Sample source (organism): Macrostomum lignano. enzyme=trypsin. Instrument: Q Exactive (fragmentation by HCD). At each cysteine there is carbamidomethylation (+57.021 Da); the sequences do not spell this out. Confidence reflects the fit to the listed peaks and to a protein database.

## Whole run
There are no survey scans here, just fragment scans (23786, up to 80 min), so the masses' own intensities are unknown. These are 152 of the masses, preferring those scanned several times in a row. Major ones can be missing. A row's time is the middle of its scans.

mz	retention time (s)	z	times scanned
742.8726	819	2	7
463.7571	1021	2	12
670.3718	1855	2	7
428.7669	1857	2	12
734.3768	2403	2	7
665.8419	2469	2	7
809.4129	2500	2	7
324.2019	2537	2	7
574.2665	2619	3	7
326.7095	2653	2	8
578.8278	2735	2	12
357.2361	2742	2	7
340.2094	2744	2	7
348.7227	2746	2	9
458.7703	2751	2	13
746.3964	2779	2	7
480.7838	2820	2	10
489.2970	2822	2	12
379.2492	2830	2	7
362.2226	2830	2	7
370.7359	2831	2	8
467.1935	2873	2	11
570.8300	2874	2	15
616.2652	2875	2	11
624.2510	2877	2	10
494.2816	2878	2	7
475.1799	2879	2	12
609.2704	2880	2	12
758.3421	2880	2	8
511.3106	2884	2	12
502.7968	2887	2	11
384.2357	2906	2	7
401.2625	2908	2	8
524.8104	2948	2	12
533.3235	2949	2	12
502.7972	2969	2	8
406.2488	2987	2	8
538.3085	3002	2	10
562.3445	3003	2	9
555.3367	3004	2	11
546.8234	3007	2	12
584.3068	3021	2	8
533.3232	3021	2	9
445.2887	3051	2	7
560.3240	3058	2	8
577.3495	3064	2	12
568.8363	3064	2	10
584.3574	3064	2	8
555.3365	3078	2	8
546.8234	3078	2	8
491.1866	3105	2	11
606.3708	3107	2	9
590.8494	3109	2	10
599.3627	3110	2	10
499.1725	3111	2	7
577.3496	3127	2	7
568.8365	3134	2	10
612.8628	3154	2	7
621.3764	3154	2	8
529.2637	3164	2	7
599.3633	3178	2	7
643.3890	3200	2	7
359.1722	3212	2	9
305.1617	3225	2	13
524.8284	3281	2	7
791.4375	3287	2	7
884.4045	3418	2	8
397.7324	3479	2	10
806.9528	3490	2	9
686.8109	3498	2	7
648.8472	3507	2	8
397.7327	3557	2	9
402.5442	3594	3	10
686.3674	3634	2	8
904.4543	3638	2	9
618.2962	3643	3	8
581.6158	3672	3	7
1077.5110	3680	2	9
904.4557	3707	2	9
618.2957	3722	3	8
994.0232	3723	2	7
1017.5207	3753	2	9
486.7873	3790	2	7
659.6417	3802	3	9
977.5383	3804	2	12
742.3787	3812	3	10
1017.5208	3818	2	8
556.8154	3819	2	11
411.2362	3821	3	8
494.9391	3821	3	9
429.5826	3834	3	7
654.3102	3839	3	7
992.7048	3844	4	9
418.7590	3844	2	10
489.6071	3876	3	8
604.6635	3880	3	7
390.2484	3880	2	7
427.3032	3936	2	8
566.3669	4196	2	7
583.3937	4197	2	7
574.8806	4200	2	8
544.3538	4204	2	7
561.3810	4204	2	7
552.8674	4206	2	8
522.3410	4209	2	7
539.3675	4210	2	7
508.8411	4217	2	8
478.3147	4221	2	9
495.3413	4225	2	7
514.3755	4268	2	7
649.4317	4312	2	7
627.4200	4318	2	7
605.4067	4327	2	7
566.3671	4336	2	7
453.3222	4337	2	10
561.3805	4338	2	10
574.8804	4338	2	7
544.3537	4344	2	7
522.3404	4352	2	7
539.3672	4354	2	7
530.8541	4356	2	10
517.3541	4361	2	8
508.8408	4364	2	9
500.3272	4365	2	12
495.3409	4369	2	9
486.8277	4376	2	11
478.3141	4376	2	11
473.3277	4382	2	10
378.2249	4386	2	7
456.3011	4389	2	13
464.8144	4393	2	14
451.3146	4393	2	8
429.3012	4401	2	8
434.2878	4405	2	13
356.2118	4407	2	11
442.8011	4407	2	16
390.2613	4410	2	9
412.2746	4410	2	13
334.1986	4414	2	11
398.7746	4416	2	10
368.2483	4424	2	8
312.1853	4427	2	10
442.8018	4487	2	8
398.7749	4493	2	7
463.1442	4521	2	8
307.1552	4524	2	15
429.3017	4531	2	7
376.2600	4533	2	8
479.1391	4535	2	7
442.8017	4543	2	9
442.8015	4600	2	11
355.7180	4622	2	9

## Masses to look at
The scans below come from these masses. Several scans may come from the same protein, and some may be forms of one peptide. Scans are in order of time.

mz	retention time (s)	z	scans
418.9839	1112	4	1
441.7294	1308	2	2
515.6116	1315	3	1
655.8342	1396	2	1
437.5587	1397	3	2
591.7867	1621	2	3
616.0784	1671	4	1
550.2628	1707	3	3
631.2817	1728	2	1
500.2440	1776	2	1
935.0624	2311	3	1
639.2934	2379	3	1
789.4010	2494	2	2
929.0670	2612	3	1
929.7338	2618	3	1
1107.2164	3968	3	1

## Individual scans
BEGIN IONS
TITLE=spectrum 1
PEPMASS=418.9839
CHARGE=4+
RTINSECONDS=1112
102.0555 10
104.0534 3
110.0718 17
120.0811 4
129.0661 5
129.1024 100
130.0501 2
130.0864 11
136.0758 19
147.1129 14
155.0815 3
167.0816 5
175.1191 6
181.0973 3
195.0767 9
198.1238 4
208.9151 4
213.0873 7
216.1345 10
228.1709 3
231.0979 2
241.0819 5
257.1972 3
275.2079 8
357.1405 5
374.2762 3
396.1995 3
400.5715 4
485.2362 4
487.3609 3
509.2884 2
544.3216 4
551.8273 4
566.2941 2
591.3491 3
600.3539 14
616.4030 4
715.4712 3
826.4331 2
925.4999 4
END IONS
Plausible peptides:
#1 EESKPGSDKVELVKK (prob. 99%)
Source protein: Uncharacterized protein (BOX15_Mlig021321g1, A0A267E929)
Peak assignments: y1-H2O (129.1024), y11++ (600.3539), y1 (147.1129), y1-NH3 (130.0864), a1 (102.0555), y2 (275.2079), b2-H2O (241.0819), int(PGSD) (357.1405), y5 (616.4030), y10++ (551.8273), y11+++ (400.5715), int(PGSDK) (485.2362), y4 (487.3609), y11-H2O++ (591.3491), y3 (374.2762), y6 (715.4712), y2-H2O (257.1972), a2 (231.0979)

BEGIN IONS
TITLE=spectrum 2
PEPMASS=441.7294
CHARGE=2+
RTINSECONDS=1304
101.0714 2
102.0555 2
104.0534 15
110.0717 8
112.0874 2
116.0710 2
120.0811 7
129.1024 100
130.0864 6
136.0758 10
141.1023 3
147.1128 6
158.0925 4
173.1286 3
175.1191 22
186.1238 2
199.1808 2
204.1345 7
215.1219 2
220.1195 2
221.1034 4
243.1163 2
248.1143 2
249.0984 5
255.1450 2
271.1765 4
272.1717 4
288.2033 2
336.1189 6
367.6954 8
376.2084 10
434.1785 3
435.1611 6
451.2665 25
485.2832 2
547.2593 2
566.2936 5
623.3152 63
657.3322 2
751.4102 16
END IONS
Plausible peptides:
#1 MKGDYLR (prob. 99%)
Source protein: Uncharacterized protein (BOX15_Mlig021321g1, A0A267E929)
Peak assignments: y5 (623.3152), y3 (451.2665), y1 (175.1191), y6 (751.4102), Imm-M (104.0534), y6++ (376.2084), Imm-Y (136.0758), y6-NH3++ (367.6954), int(GDY) (336.1189), y4 (566.2936), y1-NH3 (158.0925), y2-NH3 (271.1765), y2 (288.2033), int(KG) (186.1238), Imm-R-NH3 (112.0874), b2-NH3 (243.1163)

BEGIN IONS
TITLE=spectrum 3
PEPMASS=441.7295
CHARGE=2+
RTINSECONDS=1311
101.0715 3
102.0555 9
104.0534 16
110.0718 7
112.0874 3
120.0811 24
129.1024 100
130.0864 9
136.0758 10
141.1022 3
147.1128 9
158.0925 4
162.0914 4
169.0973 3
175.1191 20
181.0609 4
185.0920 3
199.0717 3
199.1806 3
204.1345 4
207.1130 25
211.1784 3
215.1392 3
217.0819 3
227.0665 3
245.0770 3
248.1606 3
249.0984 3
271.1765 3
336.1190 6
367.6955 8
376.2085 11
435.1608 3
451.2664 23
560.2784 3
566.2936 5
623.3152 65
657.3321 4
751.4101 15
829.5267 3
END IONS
Same precursor as scan 2 and at about the same time. Recurring here: scan 2's y1, y3, y4, y5, y6 and y6++.
Plausible peptides:
#1 MKGDYLR (prob. 98%)
Source protein: Uncharacterized protein (BOX15_Mlig021321g1, A0A267E929)
Peak assignments: y5 (623.3152), y3 (451.2664), y1 (175.1191), Imm-M (104.0534), y6 (751.4101), y6++ (376.2085), Imm-Y (136.0758), y6-NH3++ (367.6955), int(GDY) (336.1190), y4 (566.2936), y1-NH3 (158.0925), y2-NH3 (271.1765), Imm-R-NH3 (112.0874)

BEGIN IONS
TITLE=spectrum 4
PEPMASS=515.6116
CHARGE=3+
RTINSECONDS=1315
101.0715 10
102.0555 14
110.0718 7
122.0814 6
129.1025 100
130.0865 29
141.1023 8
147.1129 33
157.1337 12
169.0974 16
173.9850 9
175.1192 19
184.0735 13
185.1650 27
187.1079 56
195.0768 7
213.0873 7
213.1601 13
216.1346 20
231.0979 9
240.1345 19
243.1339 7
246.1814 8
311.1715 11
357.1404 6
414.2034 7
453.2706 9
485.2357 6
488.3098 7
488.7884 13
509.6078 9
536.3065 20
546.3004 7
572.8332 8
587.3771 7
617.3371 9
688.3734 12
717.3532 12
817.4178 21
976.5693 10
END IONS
Relative to scan 1, the neutral mass is about 128.09 Da lighter. Shared peaks include scan 1's y1. Moved by the same mass, divided by the ion's charge: that scan's y3 to 246.1814 (y2 here), y5 to 488.3098 (y4 here), y6 to 587.3771 (y5 here), y11++ to 536.3065 (y10++ here).
Plausible peptides:
#1 EESKPGSDKVELVK (prob. 90%)
Source protein: Uncharacterized protein (BOX15_Mlig021321g1, A0A267E929)
Peak assignments: y1-H2O (129.1025), y1 (147.1129), y1-NH3 (130.0865), y10++ (536.3065), a1 (102.0555), p-H2O+++ (509.6078), a2 (231.0979), y2 (246.1814), y5 (587.3771), y4 (488.3098), int(PGSDK) (485.2357), int(PGSD) (357.1404)

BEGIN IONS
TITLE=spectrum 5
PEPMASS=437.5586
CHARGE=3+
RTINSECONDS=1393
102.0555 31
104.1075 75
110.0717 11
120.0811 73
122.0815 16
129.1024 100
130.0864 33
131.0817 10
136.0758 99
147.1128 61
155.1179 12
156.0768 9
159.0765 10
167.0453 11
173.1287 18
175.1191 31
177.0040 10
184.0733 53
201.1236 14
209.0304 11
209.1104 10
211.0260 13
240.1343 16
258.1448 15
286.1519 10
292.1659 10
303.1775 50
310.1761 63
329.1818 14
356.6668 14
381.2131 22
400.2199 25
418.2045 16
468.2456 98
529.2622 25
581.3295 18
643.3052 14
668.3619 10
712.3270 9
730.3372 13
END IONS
Plausible peptides:
#1 KEAAENSLSAYK (prob. 99%)
Source protein: Uncharacterized protein (BOX15_Mlig021321g1, A0A267E929)
Peak assignments: y1-H2O (129.1024), Imm-Y (136.0758), y4 (468.2456), y2 (310.1761), y1 (147.1128), y1-NH3 (130.0864), Imm-E (102.0555), b5 (529.2622), b4 (400.2199), y3 (381.2131), int(SL-CO) (173.1287), y5 (581.3295), b2-H2O (240.1343), b2 (258.1448), int(SL) (201.1236), b7-H2O++ (356.6668), b3 (329.1818), b6 (643.3052), b7 (730.3372), int(SA-CO) (131.0817), y6 (668.3619), int(SA) (159.0765), y2-H2O (292.1659), b7-H2O (712.3270)

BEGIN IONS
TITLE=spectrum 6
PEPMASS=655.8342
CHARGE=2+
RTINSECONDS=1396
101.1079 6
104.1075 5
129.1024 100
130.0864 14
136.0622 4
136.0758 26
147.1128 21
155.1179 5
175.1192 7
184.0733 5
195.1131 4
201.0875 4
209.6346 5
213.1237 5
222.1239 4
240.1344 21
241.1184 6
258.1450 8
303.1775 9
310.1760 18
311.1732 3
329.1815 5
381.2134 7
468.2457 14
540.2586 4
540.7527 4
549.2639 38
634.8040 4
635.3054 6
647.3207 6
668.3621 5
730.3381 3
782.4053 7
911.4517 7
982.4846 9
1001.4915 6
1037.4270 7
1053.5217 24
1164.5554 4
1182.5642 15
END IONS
Same neutral mass as scan 5, at another charge and at about the same time. Shared peaks include scan 5's b2, b3, b7, y1, y2, y3, y4 and y6.
Plausible peptides:
#1 KEAAENSLSAYK (prob. 99%)
Source protein: Uncharacterized protein (BOX15_Mlig021321g1, A0A267E929)
Peak assignments: y1-H2O (129.1024), Imm-Y (136.0758), y10 (1053.5217), y1 (147.1128), b2-H2O (240.1344), y2 (310.1760), y11 (1182.5642), y4 (468.2457), y1-NH3 (130.0864), y9 (982.4846), b2 (258.1450), y3 (381.2134), y7 (782.4053), y8 (911.4517), b2-NH3 (241.1184), p-NH3++ (647.3207), a1 (101.1079), b10 (1001.4915), b3 (329.1815), y6 (668.3621), b11 (1164.5554), int(EA) (201.0875), b3-H2O (311.1732), b7 (730.3381)

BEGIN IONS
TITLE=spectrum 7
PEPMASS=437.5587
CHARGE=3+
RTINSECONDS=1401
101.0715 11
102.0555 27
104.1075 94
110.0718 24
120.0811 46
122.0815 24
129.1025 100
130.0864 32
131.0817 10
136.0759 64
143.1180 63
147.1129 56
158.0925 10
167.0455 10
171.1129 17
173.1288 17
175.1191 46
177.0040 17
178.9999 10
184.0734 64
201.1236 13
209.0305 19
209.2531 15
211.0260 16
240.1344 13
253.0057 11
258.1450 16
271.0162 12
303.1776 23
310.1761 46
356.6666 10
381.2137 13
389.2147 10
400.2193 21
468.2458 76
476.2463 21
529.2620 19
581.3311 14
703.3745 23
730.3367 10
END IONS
Same precursor as scan 5 and at about the same time. Shared peaks include that scan's b4, b5, b7, y1, y2, y3, y4 and y5.
Plausible peptides:
#1 KEAAENSLSAYK (prob. 99%)
Source protein: Uncharacterized protein (BOX15_Mlig021321g1, A0A267E929)
Peak assignments: y1-H2O (129.1025), y4 (468.2458), Imm-Y (136.0759), y1 (147.1129), y2 (310.1761), y1-NH3 (130.0864), Imm-E (102.0555), b4 (400.2193), b5 (529.2620), b2 (258.1450), y5 (581.3311), b2-H2O (240.1344), y3 (381.2137), b7-H2O++ (356.6666), b7 (730.3367)

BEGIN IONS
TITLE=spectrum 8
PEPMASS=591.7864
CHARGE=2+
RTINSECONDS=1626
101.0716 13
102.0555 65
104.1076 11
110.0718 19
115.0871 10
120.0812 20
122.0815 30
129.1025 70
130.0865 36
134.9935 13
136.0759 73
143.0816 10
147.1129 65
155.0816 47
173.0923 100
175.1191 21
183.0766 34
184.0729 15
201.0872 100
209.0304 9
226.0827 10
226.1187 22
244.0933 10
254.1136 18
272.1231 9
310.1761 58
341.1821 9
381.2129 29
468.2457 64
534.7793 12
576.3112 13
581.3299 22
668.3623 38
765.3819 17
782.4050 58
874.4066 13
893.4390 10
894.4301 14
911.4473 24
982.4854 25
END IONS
Compared with scan 6, this peptide measures about 128.10 Da lighter. Recurring here: scan 6's y1, y2, y3, y4, y6, y7, y8 and y9. Moved by the same mass: scan 6's b3 to 201.0872 (b2 here).
Plausible peptides:
#1 EAAENSLSAYK (prob. 99%)
Source protein: Uncharacterized protein (BOX15_Mlig021321g1, A0A267E929)
Peak assignments: a2 (173.0923), b2 (201.0872), Imm-Y (136.0759), y1-H2O (129.1025), y1 (147.1129), a1 (102.0555), y4 (468.2457), y7 (782.4050), y2 (310.1761), y6 (668.3623), y1-NH3 (130.0865), b2-H2O (183.0766), y3 (381.2129), y9 (982.4854), y8 (911.4473), y5 (581.3299), b3-H2O (254.1136), y7-NH3 (765.3819), y8-H2O (893.4390), int(AA-CO) (115.0871), int(AA) (143.0816), int(EN) (244.0933), int(EN-H2O) (226.0827), b3 (272.1231)

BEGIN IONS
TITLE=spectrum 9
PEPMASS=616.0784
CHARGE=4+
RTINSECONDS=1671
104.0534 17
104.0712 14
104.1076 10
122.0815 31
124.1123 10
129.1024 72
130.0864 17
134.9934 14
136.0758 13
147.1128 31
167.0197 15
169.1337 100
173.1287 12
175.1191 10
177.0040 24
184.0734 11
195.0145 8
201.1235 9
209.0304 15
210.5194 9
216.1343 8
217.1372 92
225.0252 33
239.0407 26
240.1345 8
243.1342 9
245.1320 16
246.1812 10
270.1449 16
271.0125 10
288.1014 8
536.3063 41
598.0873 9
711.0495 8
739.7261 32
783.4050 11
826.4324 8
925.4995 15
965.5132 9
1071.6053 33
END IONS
Against scan 4, the neutral mass is about 916.47 Da heavier. The peaks in common include scan 4's y1, y2 and y10++.
Plausible peptides:
#1 IMSSIEQKEESKPGSDKVELVK (prob. 90%)
Source protein: Uncharacterized protein (BOX15_Mlig021321g1, A0A267E929)
Peak assignments: a2 (217.1372), y1-H2O (129.1024), y10++ (536.3063), y10 (1071.6053), y20+++ (739.7261), y1 (147.1128), y1-NH3 (130.0864), Imm-M (104.0534), b2 (245.1320), y21+++ (783.4050), y2 (246.1812), y17++ (965.5132)

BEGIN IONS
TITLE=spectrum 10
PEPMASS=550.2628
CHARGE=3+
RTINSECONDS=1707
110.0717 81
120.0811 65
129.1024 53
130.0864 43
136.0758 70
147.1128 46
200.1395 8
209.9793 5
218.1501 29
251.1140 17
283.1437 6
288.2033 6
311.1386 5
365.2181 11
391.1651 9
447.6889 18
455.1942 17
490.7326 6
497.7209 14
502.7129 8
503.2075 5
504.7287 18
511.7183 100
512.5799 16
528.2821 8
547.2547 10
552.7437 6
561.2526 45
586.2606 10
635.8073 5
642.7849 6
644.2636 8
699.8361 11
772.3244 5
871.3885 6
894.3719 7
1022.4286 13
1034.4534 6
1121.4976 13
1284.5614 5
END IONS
Plausible peptides:
#1 (ac)-AHQDREDQVYFAK (prob. 99%)
Source protein: Uncharacterized protein (BOX15_Mlig021321g1, A0A267E929)
Peak assignments: b8++ (511.7183), Imm-H (110.0717), Imm-Y (136.0758), Imm-F (120.0811), y1-H2O (129.1024), y1 (147.1128), b9++ (561.2526), y1-NH3 (130.0864), y2 (218.1501), b7++ (447.6889), b2 (251.1140), y12+++ (512.5799), b9 (1121.4976), b8 (1022.4286), y11++ (699.8361), y3 (365.2181), y2-H2O (200.1395), b8-H2O++ (502.7129), y4 (528.2821), b7 (894.3719), b9-NH3++ (552.7437), b10++ (642.7849), int(YF-CO) (283.1437), int(YF) (311.1386), y10++ (635.8073), b8-NH3++ (503.2075), b10 (1284.5614)

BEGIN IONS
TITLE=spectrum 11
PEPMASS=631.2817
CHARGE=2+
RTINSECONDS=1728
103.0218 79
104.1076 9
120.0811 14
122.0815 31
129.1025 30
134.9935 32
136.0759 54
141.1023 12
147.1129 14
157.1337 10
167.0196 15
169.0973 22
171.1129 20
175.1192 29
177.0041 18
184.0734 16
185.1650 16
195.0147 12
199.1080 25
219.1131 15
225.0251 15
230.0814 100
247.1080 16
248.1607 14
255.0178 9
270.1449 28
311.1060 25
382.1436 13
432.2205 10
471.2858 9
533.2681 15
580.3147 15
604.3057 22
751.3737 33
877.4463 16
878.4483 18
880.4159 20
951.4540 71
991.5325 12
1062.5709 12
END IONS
Plausible peptides:
#1 YM(ox)AEFATGAER (prob. 99%)
Source protein: Uncharacterized protein (BOX15_Mlig021321g1, A0A267E929)
Peak assignments: y9 (951.4540), Imm-Y (136.0759), y7 (751.3737), y1 (175.1192), b2 (311.1060), y6 (604.3057), y8 (880.4159), b2-CH4SO (247.1080), y5 (533.2681), Imm-F (120.0811), b3 (382.1436), y4 (432.2205)

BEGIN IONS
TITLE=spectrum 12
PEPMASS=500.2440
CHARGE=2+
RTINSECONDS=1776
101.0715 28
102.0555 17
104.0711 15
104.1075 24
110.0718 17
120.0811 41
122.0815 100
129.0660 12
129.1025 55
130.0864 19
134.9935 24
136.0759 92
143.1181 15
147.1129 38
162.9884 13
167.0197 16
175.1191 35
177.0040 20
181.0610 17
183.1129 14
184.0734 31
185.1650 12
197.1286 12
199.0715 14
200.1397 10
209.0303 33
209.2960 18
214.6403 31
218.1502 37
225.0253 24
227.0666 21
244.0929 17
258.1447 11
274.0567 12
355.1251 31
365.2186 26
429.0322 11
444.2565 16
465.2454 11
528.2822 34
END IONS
Against scan 10, the neutral mass is about 649.29 Da lighter. The peaks in common include that scan's y1, y2, y3 and y4.
Plausible peptides:
#1 EDQVYFAK (prob. 99%)
Source protein: Uncharacterized protein (BOX15_Mlig021321g1, A0A267E929)
Peak assignments: Imm-Y (136.0759), y1-H2O (129.1025), Imm-F (120.0811), y1 (147.1129), y2 (218.1502), y4 (528.2822), b3-H2O (355.1251), Imm-Q (101.0715), y3 (365.2186), b2-H2O (227.0666), y1-NH3 (130.0864), a1 (102.0555), y2-H2O (200.1397)

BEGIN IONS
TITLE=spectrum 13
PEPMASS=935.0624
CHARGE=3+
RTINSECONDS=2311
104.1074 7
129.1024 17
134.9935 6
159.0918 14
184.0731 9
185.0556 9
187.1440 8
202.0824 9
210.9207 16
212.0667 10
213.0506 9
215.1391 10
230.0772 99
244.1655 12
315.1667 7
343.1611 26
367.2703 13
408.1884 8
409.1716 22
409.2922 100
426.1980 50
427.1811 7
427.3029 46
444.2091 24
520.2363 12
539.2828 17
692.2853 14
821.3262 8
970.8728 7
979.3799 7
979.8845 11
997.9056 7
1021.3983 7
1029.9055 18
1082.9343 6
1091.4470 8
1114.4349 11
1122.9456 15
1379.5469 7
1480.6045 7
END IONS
Plausible peptides:
#1 DNLTLWTSDM(ox)QTGDEEKEGDKDSGN with an M+2 precursor (prob. 90%)
Source protein: Uncharacterized protein (BOX15_Mlig021321g1, A0A267E929)
Peak assignments: b2 (230.0772), b4-H2O (426.1980), b3 (343.1611), b4 (444.2091), y19++ (1029.9055), b5-H2O (539.2828), y20++ (1122.9456), Imm-W (159.0918), y7 (692.2853), y5 (520.2363), y20-NH3++ (1114.4349), y18++ isotope (979.8845), b2-H2O (212.0667), int(LT) (215.1391), b2-NH3 (213.0506), a2 (202.0824), y8 (821.3262), int(LT-CO) (187.1440), y13 (1379.5469), y18++ (979.3799), y19-NH3++ (1021.3983), y19-CH4SO++ (997.9056), y14 (1480.6045), b4-NH3 (427.1811), y18-NH3++ (970.8728), a3 (315.1667)

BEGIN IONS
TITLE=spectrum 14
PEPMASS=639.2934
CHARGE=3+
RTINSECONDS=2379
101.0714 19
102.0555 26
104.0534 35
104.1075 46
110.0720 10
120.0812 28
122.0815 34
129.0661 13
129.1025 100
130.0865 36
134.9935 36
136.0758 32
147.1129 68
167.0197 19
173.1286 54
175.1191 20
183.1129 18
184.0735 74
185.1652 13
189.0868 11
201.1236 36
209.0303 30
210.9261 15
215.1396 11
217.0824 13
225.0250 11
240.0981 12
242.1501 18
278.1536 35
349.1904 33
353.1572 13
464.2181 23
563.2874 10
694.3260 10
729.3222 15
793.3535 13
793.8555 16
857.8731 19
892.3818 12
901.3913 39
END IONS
Plausible peptides:
#1 LSEQAERYDEMVDAMK with an M+1 precursor (prob. 99%)
Source protein: Uncharacterized protein (BOX15_Mlig021321g1, A0A267E929)
Peak assignments: y1-H2O (129.1025), y1 (147.1129), a2 (173.1286), y15++ (901.3913), b2 (201.1236), y1-NH3 (130.0865), y2 (278.1536), Imm-M (104.0534), y3 (349.1904), Imm-Y (136.0758), Imm-E (102.0555), y4 (464.2181), y14++ (857.8731), Imm-Q (101.0714), b2-H2O (183.1129), y13++ isotope (793.8555), y12++ (729.3222), int(SE) (217.0824), y13++ (793.3535), y15-H2O++ (892.3818), int(SE-CO) (189.0868), y6 (694.3260), y5 (563.2874)

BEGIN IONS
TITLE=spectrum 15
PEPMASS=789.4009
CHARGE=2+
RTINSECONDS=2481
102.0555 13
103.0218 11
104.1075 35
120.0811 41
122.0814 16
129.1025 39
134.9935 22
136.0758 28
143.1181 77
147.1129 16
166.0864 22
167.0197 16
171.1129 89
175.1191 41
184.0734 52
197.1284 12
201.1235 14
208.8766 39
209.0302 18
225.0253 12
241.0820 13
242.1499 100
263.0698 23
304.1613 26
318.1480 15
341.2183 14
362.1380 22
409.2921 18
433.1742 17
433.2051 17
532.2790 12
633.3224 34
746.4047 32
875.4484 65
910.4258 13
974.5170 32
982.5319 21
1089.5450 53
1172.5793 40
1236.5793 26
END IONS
Plausible peptides:
#1 AVAVM(ox)DVELTVEER with an M+1 precursor (prob. 99%)
Source protein: Uncharacterized protein (BOX15_Mlig021321g1, A0A267E929)
Peak assignments: b3 (242.1499), b2 (171.1129), a2 (143.1181), y7 (875.4484), y9 (1089.5450), y1 (175.1191), y10-CH4SO (1172.5793), y5 (633.3224), y8 (974.5170), y6 (746.4047), y10 (1236.5793), y2 (304.1613), int(M(ox)D) (263.0698), int(VM(ox)D) (362.1380), y3 (433.2051), int(AVM(ox)D) (433.1742), int(AVM(ox)) (318.1480), b4 (341.2183), int(TV) (201.1235), Imm-E (102.0555), y4 (532.2790)

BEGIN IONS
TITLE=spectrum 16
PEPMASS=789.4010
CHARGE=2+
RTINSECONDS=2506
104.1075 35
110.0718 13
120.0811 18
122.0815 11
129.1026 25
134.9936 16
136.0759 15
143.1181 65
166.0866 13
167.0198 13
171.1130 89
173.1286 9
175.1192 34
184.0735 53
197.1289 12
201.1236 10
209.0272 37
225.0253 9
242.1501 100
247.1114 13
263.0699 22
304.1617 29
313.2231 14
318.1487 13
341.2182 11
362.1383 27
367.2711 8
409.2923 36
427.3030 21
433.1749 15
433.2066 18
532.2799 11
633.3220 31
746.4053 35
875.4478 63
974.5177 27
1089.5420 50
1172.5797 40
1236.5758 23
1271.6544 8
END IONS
Plausible peptides:
#1 AVAVM(ox)DVELTVEER with an M+1 precursor (prob. 99%)
Source protein: Uncharacterized protein (BOX15_Mlig021321g1, A0A267E929)
Peak assignments: b3 (242.1501), b2 (171.1130), a2 (143.1181), y7 (875.4478), y9 (1089.5420), y10-CH4SO (1172.5797), y6 (746.4053), y1 (175.1192), y5 (633.3220), y2 (304.1617), int(VM(ox)D) (362.1383), y8 (974.5177), y10 (1236.5758), int(M(ox)D) (263.0699), y3 (433.2066), int(AVM(ox)D) (433.1749), a4 (313.2231), int(AVM(ox)) (318.1487), int(VM(ox)) (247.1114), b4 (341.2182), int(TV) (201.1236), int(TV-CO) (173.1286), y11-CH4SO (1271.6544)

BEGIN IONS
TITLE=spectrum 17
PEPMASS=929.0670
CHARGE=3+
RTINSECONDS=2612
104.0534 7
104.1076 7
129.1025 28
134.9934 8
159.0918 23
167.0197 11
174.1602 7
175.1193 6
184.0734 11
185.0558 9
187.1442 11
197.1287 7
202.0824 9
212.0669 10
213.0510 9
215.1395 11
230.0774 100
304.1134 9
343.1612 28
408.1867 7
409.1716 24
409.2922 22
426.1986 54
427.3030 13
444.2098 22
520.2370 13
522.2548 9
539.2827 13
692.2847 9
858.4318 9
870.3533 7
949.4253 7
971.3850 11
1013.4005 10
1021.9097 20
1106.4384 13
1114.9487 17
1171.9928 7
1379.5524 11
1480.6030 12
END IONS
Plausible peptides:
#1 DNLTLWTSDMQTGDEEKEGDKDSGN (prob. 99%)
Source protein: Uncharacterized protein (BOX15_Mlig021321g1, A0A267E929)
Peak assignments: b2 (230.0774), b4-H2O (426.1986), b3 (343.1612), Imm-W (159.0918), b4 (444.2098), y19++ (1021.9097), y20++ (1114.9487), y20-NH3++ (1106.4384), y5 (520.2370), b5-H2O (539.2827), y14 (1480.6030), int(LT) (215.1395), y13 (1379.5524), y18++ (971.3850), int(LT-CO) (187.1442), b2-H2O (212.0669), y19-NH3++ (1013.4005), int(TSD) (304.1134), y7 (692.2847), a2 (202.0824), b2-NH3 (213.0510), y16++ (870.3533), int(LT-H2O) (197.1287), y9 (949.4253), Imm-M (104.0534)

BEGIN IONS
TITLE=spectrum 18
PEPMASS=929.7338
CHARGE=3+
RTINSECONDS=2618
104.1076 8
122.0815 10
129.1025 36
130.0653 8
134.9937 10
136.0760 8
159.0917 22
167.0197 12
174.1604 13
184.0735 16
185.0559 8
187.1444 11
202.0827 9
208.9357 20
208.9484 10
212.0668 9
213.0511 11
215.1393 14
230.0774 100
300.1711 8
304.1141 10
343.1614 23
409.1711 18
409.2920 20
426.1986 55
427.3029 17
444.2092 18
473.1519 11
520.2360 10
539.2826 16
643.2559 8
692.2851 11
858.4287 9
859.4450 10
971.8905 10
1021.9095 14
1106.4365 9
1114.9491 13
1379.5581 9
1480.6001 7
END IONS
Plausible peptides:
#1 DNLTLWTSDMQTGDEEKEGDKDSGN with an M+2 precursor (prob. 90%)
Source protein: Uncharacterized protein (BOX15_Mlig021321g1, A0A267E929)
Peak assignments: b2 (230.0774), b4-H2O (426.1986), b3 (343.1614), Imm-W (159.0917), b4 (444.2092), b5-H2O (539.2826), int(LT) (215.1393), y19++ (1021.9095), y20++ (1114.9491), y7 (692.2851), int(LT-CO) (187.1444), b2-NH3 (213.0511), y5 (520.2360), int(TSD) (304.1141), a2 (202.0827), y13 (1379.5581), b2-H2O (212.0668), y20-NH3++ (1106.4365), int(LW) (300.1711), y14 (1480.6001)

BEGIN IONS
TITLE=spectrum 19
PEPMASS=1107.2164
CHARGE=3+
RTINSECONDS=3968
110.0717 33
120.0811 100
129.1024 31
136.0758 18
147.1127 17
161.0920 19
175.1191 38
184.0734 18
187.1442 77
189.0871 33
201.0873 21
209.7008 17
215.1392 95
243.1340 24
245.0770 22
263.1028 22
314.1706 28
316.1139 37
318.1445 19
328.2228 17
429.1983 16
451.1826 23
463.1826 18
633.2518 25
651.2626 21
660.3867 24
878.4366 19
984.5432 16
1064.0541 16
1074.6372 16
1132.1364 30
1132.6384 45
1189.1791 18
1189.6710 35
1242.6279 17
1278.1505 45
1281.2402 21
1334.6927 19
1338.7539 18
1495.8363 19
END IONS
Plausible peptides:
#1 TSFDEAIAELDTLSEESYKDSTLIMQLLR with an M+1 precursor (prob. 90%)
Source protein: Uncharacterized protein (BOX15_Mlig021321g1, A0A267E929)
Peak assignments: Imm-F (120.0811), int(TL) (215.1392), int(TL-CO) (187.1442), y22++ (1278.1505), y1 (175.1191), int(DEA) (316.1139), y10 (1189.6710), b2 (189.0871), int(EAI) (314.1706), b6-H2O (633.2518), int(EL) (243.1340), y5 (660.3867), b4 (451.1826), int(FD) (263.1028), int(DE) (245.0770), int(EA) (201.0873), b6 (651.2626), a2 (161.0920), b3-H2O (318.1445), y23++ (1334.6927), int(FDEA) (463.1826), Imm-Y (136.0758), int(TLI) (328.2228), y21++ (1242.6279), int(DEAI) (429.1983), y9 (1074.6372), y18++ (1064.0541)

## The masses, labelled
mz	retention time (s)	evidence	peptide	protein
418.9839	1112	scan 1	EESKPGSDKVELVKK	Uncharacterized protein (A0A267E929)
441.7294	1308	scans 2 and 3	MKGDYLR	Uncharacterized protein (A0A267E929)
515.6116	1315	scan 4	EESKPGSDKVELVK	Uncharacterized protein (A0A267E929)
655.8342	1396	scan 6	KEAAENSLSAYK	Uncharacterized protein (A0A267E929)
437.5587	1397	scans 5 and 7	KEAAENSLSAYK	Uncharacterized protein (A0A267E929)
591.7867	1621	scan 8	EAAENSLSAYK	Uncharacterized protein (A0A267E929)
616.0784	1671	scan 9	IMSSIEQKEESKPGSDKVELVK	Uncharacterized protein (A0A267E929)
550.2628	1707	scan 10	(ac)-AHQDREDQVYFAK	Uncharacterized protein (A0A267E929)
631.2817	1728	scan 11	YM(ox)AEFATGAER	Uncharacterized protein (A0A267E929)
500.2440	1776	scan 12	EDQVYFAK	Uncharacterized protein (A0A267E929)
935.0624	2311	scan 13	DNLTLWTSDM(ox)QTGDEEKEGDKDSGN with an M+2 precursor	Uncharacterized protein (A0A267E929)
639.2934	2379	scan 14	LSEQAERYDEMVDAMK with an M+1 precursor	Uncharacterized protein (A0A267E929)
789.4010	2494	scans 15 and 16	AVAVM(ox)DVELTVEER with an M+1 precursor	Uncharacterized protein (A0A267E929)
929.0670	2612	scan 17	DNLTLWTSDMQTGDEEKEGDKDSGN	Uncharacterized protein (A0A267E929)
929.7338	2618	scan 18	DNLTLWTSDMQTGDEEKEGDKDSGN with an M+2 precursor	Uncharacterized protein (A0A267E929)
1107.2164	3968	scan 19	TSFDEAIAELDTLSEESYKDSTLIMQLLR with an M+1 precursor	Uncharacterized protein (A0A267E929)

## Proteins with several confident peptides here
- Scans 1, 2, 3, 4, 5, 6, 7, 8, 9, 10, 11, 12, 13, 14, 15, 16, 17, 18 and 19: 13 peptides of Uncharacterized protein (BOX15_Mlig021321g1, A0A267E929). These scans cover residues 2-44, 64-86, 126-155 and 199-252 of its 252 residues.